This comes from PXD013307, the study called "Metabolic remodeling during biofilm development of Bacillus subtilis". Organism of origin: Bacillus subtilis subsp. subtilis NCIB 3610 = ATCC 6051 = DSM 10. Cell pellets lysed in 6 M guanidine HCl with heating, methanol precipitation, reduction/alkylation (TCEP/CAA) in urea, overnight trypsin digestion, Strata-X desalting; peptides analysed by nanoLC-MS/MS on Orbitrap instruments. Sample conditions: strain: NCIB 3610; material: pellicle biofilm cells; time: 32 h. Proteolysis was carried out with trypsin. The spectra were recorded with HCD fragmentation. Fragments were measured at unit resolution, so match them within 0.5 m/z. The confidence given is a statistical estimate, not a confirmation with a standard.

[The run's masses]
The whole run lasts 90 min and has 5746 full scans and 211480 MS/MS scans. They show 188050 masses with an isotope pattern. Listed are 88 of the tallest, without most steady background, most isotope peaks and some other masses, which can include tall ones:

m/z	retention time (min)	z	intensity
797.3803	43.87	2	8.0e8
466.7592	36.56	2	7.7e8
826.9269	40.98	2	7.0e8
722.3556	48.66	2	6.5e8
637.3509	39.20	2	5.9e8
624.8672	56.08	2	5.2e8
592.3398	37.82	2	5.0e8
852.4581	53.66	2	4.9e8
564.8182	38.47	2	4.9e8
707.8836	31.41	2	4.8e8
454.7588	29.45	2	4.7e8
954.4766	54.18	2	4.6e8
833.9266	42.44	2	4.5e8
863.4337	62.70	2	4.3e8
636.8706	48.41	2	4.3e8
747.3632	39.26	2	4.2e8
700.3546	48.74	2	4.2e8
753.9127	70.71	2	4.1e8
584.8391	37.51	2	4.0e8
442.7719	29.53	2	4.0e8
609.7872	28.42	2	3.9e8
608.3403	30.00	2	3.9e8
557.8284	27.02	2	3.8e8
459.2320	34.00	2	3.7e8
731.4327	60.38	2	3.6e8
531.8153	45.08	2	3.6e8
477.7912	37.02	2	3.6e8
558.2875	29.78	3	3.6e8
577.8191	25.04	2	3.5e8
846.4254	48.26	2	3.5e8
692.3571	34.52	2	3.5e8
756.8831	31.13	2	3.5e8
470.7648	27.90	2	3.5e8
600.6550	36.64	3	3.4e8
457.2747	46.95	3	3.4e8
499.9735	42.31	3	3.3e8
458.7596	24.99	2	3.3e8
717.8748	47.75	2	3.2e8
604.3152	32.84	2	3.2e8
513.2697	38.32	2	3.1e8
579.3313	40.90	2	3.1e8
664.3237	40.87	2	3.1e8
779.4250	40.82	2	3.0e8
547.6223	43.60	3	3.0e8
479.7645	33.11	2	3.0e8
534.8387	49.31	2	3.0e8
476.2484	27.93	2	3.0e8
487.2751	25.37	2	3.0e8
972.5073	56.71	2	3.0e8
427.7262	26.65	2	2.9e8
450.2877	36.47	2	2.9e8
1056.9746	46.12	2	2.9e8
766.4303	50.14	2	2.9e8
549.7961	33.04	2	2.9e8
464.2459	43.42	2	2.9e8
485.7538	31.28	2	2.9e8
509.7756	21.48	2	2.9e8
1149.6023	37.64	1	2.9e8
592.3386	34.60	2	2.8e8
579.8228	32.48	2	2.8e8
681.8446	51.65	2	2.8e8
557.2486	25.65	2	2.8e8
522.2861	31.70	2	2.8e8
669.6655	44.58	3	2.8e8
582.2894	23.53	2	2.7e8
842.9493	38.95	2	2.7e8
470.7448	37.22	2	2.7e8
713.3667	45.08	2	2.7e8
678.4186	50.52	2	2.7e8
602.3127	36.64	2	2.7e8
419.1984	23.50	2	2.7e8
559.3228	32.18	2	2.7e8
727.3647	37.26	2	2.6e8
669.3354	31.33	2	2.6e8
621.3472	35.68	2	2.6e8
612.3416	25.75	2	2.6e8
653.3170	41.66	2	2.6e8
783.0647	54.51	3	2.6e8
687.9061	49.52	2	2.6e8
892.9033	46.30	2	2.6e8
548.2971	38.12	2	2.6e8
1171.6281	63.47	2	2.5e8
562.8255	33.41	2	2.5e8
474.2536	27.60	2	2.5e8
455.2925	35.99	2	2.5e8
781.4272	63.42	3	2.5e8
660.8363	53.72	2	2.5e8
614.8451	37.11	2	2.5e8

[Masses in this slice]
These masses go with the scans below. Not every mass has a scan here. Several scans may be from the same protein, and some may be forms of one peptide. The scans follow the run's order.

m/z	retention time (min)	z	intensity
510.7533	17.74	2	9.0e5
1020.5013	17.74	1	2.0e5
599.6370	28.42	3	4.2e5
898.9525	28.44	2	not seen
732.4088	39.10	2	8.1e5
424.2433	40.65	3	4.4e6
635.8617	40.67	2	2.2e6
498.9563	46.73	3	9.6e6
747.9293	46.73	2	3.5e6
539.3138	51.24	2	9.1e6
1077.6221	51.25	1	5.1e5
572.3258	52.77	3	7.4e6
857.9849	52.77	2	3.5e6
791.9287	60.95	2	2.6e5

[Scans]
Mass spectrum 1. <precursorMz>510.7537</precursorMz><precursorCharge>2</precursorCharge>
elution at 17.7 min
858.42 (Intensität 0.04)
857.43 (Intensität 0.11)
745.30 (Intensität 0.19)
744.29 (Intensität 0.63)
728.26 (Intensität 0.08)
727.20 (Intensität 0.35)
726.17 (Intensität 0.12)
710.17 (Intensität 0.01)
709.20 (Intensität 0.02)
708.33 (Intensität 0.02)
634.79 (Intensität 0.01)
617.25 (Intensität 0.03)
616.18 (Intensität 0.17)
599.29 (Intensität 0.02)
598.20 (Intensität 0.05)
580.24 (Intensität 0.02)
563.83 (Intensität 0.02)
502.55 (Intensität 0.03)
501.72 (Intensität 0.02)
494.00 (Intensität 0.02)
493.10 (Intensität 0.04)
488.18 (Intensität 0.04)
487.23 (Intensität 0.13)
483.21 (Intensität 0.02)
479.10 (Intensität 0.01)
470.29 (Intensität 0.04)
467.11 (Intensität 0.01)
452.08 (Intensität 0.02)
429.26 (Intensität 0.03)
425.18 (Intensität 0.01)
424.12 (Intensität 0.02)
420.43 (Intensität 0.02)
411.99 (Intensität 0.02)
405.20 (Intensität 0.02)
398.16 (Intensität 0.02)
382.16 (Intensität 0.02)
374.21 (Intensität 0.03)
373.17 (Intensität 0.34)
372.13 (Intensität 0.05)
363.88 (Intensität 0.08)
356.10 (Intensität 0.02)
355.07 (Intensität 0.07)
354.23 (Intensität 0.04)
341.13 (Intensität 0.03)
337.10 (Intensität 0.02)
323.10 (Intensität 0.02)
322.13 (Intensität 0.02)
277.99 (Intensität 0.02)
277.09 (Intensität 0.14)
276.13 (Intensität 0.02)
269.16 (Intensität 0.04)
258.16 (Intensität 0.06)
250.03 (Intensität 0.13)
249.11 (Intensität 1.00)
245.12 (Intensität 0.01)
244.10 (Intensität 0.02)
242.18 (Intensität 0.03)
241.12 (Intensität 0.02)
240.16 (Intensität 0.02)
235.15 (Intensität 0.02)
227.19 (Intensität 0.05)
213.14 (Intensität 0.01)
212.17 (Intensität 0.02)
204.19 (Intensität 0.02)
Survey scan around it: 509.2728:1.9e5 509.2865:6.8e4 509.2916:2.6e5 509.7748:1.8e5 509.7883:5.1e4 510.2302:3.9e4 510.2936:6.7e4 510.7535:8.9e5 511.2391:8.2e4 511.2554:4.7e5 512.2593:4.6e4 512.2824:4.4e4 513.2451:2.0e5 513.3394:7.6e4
Potential peptides: {"YIQENPEK": "very high, 99%"}
Protein: Probable peptide export ATP-binding protein YydI (yydI, Q45593)
Interpreted peaks: 276.13 (y2), 373.17 (y3), 487.23 (y4), 616.18 (y5), 744.29 (y6), 857.43 (y7), 429.26 (y7++), 277.09 (b2), 405.20 (b3), 258.16 (y2-H2O), 355.07 (y3-H2O), 598.20 (y5-H2O), 363.88 (y6-H2O++), 249.11 (a2), 727.20 (b6-H2O or y6-NH3), 374.21 (y3 isotope), 488.18 (y4 isotope), 617.25 (y5 isotope), 858.42 (y7 isotope)

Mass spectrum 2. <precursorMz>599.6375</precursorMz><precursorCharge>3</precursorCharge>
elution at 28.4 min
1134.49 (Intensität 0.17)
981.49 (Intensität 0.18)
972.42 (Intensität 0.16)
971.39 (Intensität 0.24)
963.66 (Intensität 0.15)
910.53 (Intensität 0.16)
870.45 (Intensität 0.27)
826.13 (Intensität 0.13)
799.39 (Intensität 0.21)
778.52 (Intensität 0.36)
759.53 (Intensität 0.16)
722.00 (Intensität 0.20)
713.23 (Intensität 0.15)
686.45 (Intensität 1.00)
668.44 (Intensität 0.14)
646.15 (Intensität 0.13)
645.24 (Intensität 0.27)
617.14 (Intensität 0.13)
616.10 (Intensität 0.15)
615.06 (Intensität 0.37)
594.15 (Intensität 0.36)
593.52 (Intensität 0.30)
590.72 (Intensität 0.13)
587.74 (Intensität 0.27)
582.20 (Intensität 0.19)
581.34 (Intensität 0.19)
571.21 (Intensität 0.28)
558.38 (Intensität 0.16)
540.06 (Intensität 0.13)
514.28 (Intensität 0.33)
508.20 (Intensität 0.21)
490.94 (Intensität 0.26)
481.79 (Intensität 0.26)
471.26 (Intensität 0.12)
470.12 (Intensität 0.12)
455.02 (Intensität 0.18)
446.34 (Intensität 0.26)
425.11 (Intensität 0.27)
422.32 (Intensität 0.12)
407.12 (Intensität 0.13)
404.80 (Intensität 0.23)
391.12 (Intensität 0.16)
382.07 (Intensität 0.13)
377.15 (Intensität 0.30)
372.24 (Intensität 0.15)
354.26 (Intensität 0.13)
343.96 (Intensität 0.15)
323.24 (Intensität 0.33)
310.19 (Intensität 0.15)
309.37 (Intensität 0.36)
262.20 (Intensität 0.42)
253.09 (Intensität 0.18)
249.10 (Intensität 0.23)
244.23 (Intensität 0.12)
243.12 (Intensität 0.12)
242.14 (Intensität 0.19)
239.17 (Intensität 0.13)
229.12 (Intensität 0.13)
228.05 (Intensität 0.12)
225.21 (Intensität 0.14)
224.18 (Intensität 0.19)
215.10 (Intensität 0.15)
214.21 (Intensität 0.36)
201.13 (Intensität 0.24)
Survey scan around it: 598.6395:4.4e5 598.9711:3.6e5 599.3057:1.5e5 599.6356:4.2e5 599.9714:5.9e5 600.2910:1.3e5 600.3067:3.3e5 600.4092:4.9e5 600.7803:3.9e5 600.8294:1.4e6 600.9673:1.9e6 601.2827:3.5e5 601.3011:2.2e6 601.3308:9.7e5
Potential peptides: {"QLLNGHYTAIATHDDK": "very high, 99%"}
Protein: Proline dehydrogenase 2 (putB, P94390)
Interpreted peaks: 262.20 (y2), 377.15 (y3), 514.28 (y4), 615.06 (y5), 686.45 (y6), 799.39 (y7), 870.45 (y8), 971.39 (y9), 1134.49 (y10), 722.00 (y13++), 481.79 (y13+++), 778.52 (y14++), 242.14 (b2), 224.18 (b2-H2O), 508.20 (b5-H2O), 490.94 (b9-H2O++), 759.53 (b14-H2O++), 214.21 (a2), 826.13 (b15++ or y15-H2O++), 616.10 (y5 isotope), 972.42 (y9 isotope)

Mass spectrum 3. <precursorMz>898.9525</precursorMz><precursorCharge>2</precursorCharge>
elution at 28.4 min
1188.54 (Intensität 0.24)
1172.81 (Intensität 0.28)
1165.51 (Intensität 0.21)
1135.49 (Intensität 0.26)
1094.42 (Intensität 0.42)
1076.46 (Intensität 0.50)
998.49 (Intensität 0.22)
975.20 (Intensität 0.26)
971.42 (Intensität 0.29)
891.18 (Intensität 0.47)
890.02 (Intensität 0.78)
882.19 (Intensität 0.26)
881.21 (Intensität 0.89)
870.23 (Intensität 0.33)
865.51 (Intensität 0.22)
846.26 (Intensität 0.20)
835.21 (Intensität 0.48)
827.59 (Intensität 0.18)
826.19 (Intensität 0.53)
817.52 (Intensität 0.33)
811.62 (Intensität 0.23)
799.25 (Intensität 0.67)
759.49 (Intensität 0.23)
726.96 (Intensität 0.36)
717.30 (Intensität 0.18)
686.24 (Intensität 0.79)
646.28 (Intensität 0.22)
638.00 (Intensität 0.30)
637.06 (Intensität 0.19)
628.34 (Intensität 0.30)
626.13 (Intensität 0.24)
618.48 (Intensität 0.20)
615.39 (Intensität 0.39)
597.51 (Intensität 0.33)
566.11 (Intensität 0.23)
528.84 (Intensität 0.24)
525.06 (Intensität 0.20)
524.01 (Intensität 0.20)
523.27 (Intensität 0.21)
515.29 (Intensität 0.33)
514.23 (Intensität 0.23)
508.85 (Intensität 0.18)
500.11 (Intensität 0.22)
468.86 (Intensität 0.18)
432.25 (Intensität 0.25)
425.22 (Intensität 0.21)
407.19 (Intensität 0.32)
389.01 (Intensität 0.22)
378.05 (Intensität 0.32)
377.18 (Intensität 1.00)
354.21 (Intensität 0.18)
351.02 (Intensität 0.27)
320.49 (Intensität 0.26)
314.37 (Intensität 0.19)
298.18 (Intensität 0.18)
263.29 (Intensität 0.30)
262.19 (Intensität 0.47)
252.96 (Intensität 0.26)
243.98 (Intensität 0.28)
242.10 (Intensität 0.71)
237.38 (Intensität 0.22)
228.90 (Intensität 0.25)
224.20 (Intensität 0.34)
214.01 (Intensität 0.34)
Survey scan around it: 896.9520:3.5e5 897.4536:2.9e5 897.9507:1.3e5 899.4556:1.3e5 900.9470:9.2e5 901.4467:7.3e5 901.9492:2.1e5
Same neutral mass as scan 2, in a different charge state and at about the same time. The peaks in common include scan 2's y2, y3, y4, y5, y6, y7, y8 and y9.
Potential peptides: {"QLLNGHYTAIATHDDK": "very high, 99%"}
Protein: Proline dehydrogenase 2 (putB, P94390)
Interpreted peaks: 262.19 (y2), 377.18 (y3), 514.23 (y4), 615.39 (y5), 686.24 (y6), 799.25 (y7), 870.23 (y8), 971.42 (y9), 835.21 (y15++), 242.10 (b2), 998.49 (b9), 243.98 (y2-H2O), 224.20 (b2-H2O), 646.28 (b6-NH3), 1165.51 (b11-NH3), 214.01 (a2), 890.02 (precursor-H2O++), 378.05 (y3 isotope)

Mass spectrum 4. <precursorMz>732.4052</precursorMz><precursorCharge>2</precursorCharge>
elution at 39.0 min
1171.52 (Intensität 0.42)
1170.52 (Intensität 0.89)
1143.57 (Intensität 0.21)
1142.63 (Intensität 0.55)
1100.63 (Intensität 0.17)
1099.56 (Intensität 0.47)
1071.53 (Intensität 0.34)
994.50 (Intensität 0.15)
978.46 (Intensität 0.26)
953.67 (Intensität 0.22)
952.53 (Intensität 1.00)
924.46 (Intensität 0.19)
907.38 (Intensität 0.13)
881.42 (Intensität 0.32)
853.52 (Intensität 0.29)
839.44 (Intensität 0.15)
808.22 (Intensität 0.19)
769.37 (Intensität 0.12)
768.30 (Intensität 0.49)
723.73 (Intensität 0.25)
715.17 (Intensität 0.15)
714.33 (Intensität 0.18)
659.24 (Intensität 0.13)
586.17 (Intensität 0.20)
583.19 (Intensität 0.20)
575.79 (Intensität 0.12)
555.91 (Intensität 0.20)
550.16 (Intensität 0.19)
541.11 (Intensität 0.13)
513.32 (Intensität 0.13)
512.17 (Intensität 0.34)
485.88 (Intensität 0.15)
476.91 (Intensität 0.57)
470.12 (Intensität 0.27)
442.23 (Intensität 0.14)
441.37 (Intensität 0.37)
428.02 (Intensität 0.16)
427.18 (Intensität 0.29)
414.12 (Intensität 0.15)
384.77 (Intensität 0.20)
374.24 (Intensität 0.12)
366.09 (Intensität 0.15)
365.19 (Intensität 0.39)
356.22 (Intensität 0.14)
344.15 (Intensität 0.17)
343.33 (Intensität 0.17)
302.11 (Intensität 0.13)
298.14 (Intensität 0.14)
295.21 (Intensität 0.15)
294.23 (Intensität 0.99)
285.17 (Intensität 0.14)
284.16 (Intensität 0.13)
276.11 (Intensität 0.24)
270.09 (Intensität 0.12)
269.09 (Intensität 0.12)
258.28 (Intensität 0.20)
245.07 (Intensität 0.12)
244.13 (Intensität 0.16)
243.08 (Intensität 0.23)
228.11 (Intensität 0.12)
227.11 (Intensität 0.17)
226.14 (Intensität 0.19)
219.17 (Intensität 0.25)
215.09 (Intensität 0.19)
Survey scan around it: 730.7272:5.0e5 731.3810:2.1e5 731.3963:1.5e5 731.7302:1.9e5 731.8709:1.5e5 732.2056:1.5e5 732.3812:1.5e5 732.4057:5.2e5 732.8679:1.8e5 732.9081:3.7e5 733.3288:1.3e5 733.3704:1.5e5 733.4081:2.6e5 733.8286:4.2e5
Potential peptides: {"LAERPSNIAFAFK": "very high, 99%"}
Protein: Proline dehydrogenase 2 (putB, P94390)
Interpreted peaks: 294.23 (y2), 365.19 (y3), 512.17 (y4), 583.19 (y5), 994.50 (y9), 575.79 (y10++), 470.12 (b4), 768.30 (b7), 881.42 (b8), 441.37 (b8++), 952.53 (b9), 476.91 (b9++), 1099.56 (b10), 1170.52 (b11), 276.11 (y2-H2O), 550.16 (b5-NH3), 513.32 (y4 isotope), 769.37 (b7 isotope), 953.67 (b9 isotope), 1100.63 (b10 isotope), 1171.52 (b11 isotope)

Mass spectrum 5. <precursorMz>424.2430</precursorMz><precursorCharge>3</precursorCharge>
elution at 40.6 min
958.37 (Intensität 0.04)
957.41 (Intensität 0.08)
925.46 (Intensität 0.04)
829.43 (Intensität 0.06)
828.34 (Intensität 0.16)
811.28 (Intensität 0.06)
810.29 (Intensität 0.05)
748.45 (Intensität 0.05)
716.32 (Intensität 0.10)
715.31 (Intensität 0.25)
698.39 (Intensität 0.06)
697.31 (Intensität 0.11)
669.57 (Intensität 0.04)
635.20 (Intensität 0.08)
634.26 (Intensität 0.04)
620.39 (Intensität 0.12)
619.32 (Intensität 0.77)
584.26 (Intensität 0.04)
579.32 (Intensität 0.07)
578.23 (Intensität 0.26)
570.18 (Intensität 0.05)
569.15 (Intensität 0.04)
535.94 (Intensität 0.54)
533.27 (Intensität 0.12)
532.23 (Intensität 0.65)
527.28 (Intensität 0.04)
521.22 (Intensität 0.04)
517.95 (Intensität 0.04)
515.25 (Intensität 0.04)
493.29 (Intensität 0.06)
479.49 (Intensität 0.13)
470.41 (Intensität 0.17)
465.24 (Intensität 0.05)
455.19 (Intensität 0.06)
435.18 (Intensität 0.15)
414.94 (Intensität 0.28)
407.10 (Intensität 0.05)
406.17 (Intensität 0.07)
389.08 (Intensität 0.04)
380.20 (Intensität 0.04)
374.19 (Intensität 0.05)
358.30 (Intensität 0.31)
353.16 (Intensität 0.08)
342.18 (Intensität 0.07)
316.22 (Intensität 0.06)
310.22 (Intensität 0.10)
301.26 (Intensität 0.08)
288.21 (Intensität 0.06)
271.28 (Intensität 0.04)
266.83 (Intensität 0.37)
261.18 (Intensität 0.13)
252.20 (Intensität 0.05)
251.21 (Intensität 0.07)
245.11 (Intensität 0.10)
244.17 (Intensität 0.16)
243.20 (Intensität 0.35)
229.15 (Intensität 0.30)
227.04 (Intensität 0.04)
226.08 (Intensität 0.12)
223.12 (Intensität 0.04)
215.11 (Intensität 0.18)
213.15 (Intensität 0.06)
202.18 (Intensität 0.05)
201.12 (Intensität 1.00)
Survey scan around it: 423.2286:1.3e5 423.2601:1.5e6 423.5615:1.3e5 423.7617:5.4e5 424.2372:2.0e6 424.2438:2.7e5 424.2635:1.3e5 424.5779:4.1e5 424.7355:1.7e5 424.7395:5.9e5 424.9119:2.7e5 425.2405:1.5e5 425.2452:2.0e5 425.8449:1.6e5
Potential peptides: {"TVIEIHGFLNK": "very high, 99%"}
Protein: Probable peptide export ATP-binding protein YydI (yydI, Q45593)
Interpreted peaks: 261.18 (y2), 374.19 (y3), 521.22 (y4), 578.23 (y5), 715.31 (y6), 358.30 (y6++), 828.34 (y7), 414.94 (y7++), 957.41 (y8), 479.49 (y8++), 535.94 (y9++), 201.12 (b2), 243.20 (y2-H2O), 470.41 (y8-H2O++), 579.32 (y5 isotope), 716.32 (y6 isotope), 829.43 (y7 isotope), 958.37 (y8 isotope)

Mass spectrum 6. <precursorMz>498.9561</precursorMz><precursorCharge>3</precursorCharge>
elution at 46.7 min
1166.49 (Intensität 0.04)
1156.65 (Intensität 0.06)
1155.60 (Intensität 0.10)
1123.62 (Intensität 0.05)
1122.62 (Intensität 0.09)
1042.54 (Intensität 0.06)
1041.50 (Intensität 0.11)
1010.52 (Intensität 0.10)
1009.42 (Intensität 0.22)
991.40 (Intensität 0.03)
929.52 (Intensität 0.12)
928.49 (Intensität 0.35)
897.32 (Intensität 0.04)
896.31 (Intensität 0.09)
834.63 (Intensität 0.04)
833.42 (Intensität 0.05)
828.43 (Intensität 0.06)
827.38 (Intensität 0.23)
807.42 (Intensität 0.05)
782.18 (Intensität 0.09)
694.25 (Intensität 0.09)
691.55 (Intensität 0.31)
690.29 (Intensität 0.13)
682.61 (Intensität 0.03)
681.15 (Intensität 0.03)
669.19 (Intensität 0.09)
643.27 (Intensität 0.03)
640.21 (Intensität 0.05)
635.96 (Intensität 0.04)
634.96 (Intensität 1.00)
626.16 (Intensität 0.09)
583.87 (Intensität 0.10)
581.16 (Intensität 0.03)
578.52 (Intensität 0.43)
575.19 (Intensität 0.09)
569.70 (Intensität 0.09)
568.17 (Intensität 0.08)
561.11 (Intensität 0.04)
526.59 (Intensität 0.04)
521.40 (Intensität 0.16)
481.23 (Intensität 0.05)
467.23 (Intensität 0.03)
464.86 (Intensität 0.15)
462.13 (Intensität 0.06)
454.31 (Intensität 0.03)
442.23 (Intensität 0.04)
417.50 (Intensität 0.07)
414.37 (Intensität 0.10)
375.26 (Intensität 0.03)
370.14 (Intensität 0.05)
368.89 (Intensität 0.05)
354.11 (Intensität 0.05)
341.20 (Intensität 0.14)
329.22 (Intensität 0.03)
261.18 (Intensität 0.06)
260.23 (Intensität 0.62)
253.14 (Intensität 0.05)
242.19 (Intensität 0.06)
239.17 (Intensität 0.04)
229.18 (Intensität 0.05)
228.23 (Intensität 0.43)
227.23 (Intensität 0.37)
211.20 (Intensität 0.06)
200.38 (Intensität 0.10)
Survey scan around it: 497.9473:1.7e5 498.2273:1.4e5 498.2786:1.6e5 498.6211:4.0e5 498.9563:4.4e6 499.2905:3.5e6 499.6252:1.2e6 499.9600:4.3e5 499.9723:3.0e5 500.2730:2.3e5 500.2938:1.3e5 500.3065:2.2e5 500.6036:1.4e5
Potential peptides: {"IIINITHDLSDLK": "very high, 99%"}
Protein: Probable peptide export ATP-binding protein YydI (yydI, Q45593)
Interpreted peaks: 260.23 (y2), 375.26 (y3), 462.13 (y4), 575.19 (y5), 690.29 (y6), 827.38 (y7), 414.37 (y7++), 928.49 (y8), 464.86 (y8++), 1041.50 (y9), 521.40 (y9++), 1155.60 (y10), 578.52 (y10++), 634.96 (y11++), 691.55 (y12++), 227.23 (b2), 454.31 (b4), 242.19 (y2-H2O), 828.43 (y7 isotope), 929.52 (y8 isotope), 1042.54 (y9 isotope), 1156.65 (y10 isotope)

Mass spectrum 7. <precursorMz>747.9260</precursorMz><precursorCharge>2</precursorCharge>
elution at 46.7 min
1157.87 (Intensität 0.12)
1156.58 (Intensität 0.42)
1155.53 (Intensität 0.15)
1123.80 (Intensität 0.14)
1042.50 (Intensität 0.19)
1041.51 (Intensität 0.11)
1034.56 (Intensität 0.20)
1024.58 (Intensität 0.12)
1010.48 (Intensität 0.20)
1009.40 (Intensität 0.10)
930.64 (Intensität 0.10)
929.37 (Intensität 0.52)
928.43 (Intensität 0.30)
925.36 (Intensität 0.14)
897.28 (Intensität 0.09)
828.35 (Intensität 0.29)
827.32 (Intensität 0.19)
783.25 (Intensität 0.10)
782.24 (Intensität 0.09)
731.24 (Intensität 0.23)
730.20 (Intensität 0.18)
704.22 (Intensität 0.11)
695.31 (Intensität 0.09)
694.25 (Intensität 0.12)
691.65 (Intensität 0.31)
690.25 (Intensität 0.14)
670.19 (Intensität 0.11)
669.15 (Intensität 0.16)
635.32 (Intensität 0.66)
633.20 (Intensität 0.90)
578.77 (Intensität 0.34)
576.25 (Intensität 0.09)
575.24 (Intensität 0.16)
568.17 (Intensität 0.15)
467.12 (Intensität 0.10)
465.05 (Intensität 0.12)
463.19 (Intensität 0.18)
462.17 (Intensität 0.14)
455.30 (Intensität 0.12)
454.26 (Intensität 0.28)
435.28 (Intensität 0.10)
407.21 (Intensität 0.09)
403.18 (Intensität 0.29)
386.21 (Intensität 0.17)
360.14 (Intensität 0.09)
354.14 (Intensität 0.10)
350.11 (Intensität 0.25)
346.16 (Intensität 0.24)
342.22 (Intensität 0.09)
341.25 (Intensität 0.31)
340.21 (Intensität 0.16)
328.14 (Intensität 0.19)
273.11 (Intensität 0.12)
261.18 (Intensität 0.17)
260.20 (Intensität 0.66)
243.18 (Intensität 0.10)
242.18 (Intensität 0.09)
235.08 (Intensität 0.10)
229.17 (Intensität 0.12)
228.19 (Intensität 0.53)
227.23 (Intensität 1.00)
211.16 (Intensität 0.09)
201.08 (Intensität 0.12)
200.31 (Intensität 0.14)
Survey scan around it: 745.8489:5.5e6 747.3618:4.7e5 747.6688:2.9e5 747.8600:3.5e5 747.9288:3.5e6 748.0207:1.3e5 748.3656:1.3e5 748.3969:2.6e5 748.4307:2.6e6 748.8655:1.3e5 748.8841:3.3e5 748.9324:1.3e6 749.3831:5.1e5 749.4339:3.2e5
Same neutral mass as scan 6, at another charge and at about the same time. Shared peaks include that scan's y6, y7, y8, y9, y10, y10++, y11++ and y12++.
Potential peptides: {"IIINITHDLSDLK": "high, 90%"}
Protein: Probable peptide export ATP-binding protein YydI (yydI, Q45593)
Interpreted peaks: 260.20 (y2), 462.17 (y4), 575.24 (y5), 690.25 (y6), 827.32 (y7), 928.43 (y8), 1041.51 (y9), 1155.53 (y10), 578.77 (y10++), 635.32 (y11++), 691.65 (y12++), 227.23 (b2), 340.21 (b3), 454.26 (b4), 242.18 (y2-H2O), 243.18 (y2-NH3)

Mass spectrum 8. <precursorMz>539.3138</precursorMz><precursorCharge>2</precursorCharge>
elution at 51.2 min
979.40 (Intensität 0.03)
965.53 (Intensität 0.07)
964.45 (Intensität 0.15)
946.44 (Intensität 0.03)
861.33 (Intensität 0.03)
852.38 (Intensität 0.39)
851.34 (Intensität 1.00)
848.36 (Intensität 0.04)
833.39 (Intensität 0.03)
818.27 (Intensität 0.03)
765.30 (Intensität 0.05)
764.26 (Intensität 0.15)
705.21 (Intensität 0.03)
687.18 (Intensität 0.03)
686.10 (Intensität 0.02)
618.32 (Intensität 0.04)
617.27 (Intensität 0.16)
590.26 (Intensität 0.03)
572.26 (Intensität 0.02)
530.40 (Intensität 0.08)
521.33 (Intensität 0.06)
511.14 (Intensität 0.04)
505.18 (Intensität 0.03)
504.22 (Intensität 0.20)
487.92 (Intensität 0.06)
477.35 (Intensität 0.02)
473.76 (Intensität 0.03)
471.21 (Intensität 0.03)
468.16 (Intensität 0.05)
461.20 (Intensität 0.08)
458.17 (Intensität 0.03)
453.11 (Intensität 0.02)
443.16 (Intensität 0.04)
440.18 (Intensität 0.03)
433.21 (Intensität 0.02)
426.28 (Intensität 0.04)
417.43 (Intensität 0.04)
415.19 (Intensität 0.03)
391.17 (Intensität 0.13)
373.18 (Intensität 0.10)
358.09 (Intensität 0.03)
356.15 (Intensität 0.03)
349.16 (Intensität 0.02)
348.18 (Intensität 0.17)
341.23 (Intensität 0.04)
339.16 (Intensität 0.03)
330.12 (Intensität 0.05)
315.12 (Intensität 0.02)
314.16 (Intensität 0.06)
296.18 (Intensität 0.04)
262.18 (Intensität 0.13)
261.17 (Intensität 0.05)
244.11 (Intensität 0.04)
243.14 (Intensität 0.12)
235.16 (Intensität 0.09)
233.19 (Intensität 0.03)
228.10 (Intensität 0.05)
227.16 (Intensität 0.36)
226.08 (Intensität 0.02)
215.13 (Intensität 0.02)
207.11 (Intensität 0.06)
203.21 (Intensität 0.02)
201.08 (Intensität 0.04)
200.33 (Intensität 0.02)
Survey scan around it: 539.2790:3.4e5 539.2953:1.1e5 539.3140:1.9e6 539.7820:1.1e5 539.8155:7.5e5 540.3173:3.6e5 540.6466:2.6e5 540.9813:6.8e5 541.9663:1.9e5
Potential peptides: {"LLSFLLEDK": "very high, 99%"}
Protein: Probable peptide export ATP-binding protein YydI (yydI, Q45593)
Interpreted peaks: 262.18 (y2), 391.17 (y3), 504.22 (y4), 617.27 (y5), 764.26 (y6), 851.34 (y7), 964.45 (y8), 227.16 (b2), 314.16 (b3), 461.20 (b4), 373.18 (y3-H2O), 833.39 (y7-H2O), 946.44 (y8-H2O), 296.18 (b3-H2O), 443.16 (b4-H2O), 433.21 (a4), 505.18 (y4 isotope), 618.32 (y5 isotope), 765.30 (y6 isotope), 852.38 (y7 isotope), 965.53 (y8 isotope)

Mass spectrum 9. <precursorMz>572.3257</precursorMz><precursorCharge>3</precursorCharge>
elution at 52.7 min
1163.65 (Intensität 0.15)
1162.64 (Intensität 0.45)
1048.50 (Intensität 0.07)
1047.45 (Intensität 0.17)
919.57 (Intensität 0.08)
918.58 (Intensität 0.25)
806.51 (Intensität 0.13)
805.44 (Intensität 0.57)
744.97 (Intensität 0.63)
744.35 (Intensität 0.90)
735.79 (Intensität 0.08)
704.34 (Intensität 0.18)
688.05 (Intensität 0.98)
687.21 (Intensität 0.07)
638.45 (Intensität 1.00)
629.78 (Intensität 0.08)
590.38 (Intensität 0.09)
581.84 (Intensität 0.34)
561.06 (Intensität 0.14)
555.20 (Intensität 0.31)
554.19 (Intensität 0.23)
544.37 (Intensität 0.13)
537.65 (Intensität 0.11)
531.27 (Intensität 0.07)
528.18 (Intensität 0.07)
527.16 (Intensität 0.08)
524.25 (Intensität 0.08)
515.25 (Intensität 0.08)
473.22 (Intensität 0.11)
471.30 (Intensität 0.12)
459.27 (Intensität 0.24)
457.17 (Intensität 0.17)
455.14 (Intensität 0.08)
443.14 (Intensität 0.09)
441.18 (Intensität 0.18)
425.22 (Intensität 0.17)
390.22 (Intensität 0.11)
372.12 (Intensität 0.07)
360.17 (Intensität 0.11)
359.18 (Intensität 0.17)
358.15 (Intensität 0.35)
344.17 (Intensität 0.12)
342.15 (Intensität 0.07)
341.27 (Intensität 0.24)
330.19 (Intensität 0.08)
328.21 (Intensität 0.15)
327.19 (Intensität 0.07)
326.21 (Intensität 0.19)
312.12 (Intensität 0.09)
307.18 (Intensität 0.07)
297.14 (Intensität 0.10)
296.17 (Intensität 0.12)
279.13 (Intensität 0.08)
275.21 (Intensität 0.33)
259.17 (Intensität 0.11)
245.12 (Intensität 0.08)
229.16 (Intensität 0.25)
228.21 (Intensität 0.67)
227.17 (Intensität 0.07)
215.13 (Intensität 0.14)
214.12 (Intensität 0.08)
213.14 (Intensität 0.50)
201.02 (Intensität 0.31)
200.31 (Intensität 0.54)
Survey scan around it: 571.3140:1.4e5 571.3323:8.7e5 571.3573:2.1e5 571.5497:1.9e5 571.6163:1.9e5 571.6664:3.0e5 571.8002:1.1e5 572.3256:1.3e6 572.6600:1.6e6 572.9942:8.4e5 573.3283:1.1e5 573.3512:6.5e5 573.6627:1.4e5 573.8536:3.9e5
Potential peptides: {"NIIVLDEITNSLDKK": "very high, 99%"}
Protein: Probable peptide export ATP-binding protein YydI (yydI, Q45593)
Interpreted peaks: 275.21 (y2), 390.22 (y3), 590.38 (y5), 704.34 (y6), 805.44 (y7), 918.58 (y8), 307.18 (y8+++), 1047.45 (y9), 524.25 (y9++), 1162.64 (y10), 581.84 (y10++), 638.45 (y11++), 688.05 (y12++), 744.35 (y13++), 228.21 (b2), 341.27 (b3), 372.12 (y3-H2O), 515.25 (y9-H2O++), 806.51 (y7 isotope), 919.57 (y8 isotope), 1048.50 (y9 isotope), 1163.65 (y10 isotope)

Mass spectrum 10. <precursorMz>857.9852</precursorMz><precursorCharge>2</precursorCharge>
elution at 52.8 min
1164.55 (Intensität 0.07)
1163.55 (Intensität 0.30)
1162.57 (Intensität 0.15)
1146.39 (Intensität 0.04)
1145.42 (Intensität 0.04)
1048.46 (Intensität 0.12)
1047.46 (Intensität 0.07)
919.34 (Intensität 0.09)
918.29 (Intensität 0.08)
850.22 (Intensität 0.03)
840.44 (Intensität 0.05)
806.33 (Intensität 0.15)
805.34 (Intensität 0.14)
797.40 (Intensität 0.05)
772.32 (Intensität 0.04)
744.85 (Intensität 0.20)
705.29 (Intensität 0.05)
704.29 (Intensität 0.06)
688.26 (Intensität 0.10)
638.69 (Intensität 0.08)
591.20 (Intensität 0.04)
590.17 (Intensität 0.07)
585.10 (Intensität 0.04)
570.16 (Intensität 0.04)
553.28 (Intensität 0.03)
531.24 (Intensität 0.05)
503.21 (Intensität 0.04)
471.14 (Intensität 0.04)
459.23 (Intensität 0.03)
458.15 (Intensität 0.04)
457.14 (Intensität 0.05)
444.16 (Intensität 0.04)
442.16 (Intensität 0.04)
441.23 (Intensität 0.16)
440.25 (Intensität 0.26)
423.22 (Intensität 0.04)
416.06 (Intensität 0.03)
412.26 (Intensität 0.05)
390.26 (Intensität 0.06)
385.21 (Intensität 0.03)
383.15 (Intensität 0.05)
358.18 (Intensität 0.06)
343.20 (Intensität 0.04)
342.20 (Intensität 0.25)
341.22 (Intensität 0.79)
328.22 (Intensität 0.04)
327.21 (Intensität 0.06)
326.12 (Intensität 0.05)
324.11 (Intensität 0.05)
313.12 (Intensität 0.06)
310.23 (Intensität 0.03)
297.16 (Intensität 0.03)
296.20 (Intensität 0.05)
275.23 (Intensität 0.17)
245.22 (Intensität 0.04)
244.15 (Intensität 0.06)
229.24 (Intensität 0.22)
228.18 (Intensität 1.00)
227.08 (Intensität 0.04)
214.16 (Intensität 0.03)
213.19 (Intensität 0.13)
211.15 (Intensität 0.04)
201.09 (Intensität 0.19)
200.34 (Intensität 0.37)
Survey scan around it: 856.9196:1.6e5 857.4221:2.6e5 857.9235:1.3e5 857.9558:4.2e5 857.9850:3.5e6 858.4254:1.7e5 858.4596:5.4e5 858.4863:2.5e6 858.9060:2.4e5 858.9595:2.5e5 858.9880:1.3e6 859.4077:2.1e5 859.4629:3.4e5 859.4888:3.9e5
Same neutral mass as scan 9, at another charge and at about the same time. Shared peaks include that scan's y3, y5, y6, y7, y9, y10, y11++ and y12++.
Potential peptides: {"NIIVLDEITNSLDKK": "very high, 99%"}
Protein: Probable peptide export ATP-binding protein YydI (yydI, Q45593)
Interpreted peaks: 275.23 (y2), 390.26 (y3), 503.21 (y4), 590.17 (y5), 704.29 (y6), 805.34 (y7), 1047.46 (y9), 1162.57 (y10), 638.69 (y11++), 688.26 (y12++), 744.85 (y13++), 228.18 (b2), 341.22 (b3), 440.25 (b4), 553.28 (b5), 797.40 (b7), 211.15 (b2-NH3), 324.11 (b3-NH3), 423.22 (b4-NH3), 200.34 (a2), 313.12 (a3), 412.26 (a4), 591.20 (y5 isotope)

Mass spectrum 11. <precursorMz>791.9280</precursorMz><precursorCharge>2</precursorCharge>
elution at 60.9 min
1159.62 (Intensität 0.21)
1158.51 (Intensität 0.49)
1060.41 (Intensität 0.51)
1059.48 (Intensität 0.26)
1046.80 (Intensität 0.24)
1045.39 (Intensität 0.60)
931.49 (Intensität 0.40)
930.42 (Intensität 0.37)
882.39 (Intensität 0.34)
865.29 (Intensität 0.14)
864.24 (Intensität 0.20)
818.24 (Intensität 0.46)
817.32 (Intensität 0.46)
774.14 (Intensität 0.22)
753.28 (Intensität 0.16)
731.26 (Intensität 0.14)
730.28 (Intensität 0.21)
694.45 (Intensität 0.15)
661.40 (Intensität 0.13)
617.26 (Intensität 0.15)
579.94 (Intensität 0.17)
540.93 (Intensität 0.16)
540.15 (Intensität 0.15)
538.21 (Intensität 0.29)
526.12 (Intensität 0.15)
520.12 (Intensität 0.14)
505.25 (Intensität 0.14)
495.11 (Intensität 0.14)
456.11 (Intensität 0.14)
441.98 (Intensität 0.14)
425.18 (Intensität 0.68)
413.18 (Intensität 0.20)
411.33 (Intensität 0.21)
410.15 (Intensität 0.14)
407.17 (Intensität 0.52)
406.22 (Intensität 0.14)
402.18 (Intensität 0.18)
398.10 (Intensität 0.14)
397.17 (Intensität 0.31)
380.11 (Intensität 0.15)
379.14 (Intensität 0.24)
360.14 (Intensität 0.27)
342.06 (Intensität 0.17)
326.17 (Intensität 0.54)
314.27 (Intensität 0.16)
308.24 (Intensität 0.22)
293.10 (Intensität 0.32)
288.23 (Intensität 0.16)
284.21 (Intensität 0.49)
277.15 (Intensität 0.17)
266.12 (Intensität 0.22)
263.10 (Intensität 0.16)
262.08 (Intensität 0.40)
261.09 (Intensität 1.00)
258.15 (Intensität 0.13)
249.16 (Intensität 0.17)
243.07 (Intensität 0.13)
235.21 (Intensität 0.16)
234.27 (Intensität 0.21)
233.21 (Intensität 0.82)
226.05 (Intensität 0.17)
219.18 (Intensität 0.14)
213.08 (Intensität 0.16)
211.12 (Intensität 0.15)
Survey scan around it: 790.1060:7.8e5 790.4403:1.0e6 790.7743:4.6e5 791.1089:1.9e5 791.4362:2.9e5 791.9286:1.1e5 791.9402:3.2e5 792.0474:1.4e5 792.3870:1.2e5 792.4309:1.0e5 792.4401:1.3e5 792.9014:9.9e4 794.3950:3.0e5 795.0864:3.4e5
Potential peptides: {"[-17.0265]-QLTVLYENILEHK": "very high, 99%"}
Protein: Uncharacterized HTH-type transcriptional regulator YuxN (yuxN, P40950)
Interpreted peaks: 284.21 (y2), 413.18 (y3), 526.12 (y4), 753.28 (y6), 882.39 (y7), 1045.39 (y8), 1158.51 (y9), 579.94 (y9++), 326.17 (b3), 425.18 (b4), 538.21 (b5), 266.12 (y2-H2O), 407.17 (b4-H2O), 397.17 (a4), 1159.62 (y9 isotope)

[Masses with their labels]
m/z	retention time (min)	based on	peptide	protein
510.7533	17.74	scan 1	YIQENPEK	yydI
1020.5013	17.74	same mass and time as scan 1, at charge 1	YIQENPEK	yydI
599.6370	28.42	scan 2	QLLNGHYTAIATHDDK	putB
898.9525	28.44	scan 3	QLLNGHYTAIATHDDK	putB
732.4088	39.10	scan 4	LAERPSNIAFAFK	putB
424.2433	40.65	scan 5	TVIEIHGFLNK	yydI
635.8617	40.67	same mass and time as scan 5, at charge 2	TVIEIHGFLNK	yydI
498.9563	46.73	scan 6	IIINITHDLSDLK	yydI
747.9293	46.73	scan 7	IIINITHDLSDLK	yydI
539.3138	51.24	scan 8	LLSFLLEDK	yydI
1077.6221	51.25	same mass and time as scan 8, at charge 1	LLSFLLEDK	yydI
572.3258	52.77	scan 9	NIIVLDEITNSLDKK	yydI
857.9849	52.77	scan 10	NIIVLDEITNSLDKK	yydI
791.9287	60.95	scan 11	[-17.0265]-QLTVLYENILEHK	yuxN

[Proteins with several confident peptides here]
- Scans 1, 5, 6, 7, 8, 9 and 10: 5 peptides of Probable peptide export ATP-binding protein YydI (yydI, Q45593). These scans cover residues 124-179 of its 209 residues.
- Scans 2, 3 and 4: 2 peptides of Proline dehydrogenase 2 (putB, P94390). These scans cover residues 211-226 and 286-298 of its 303 residues.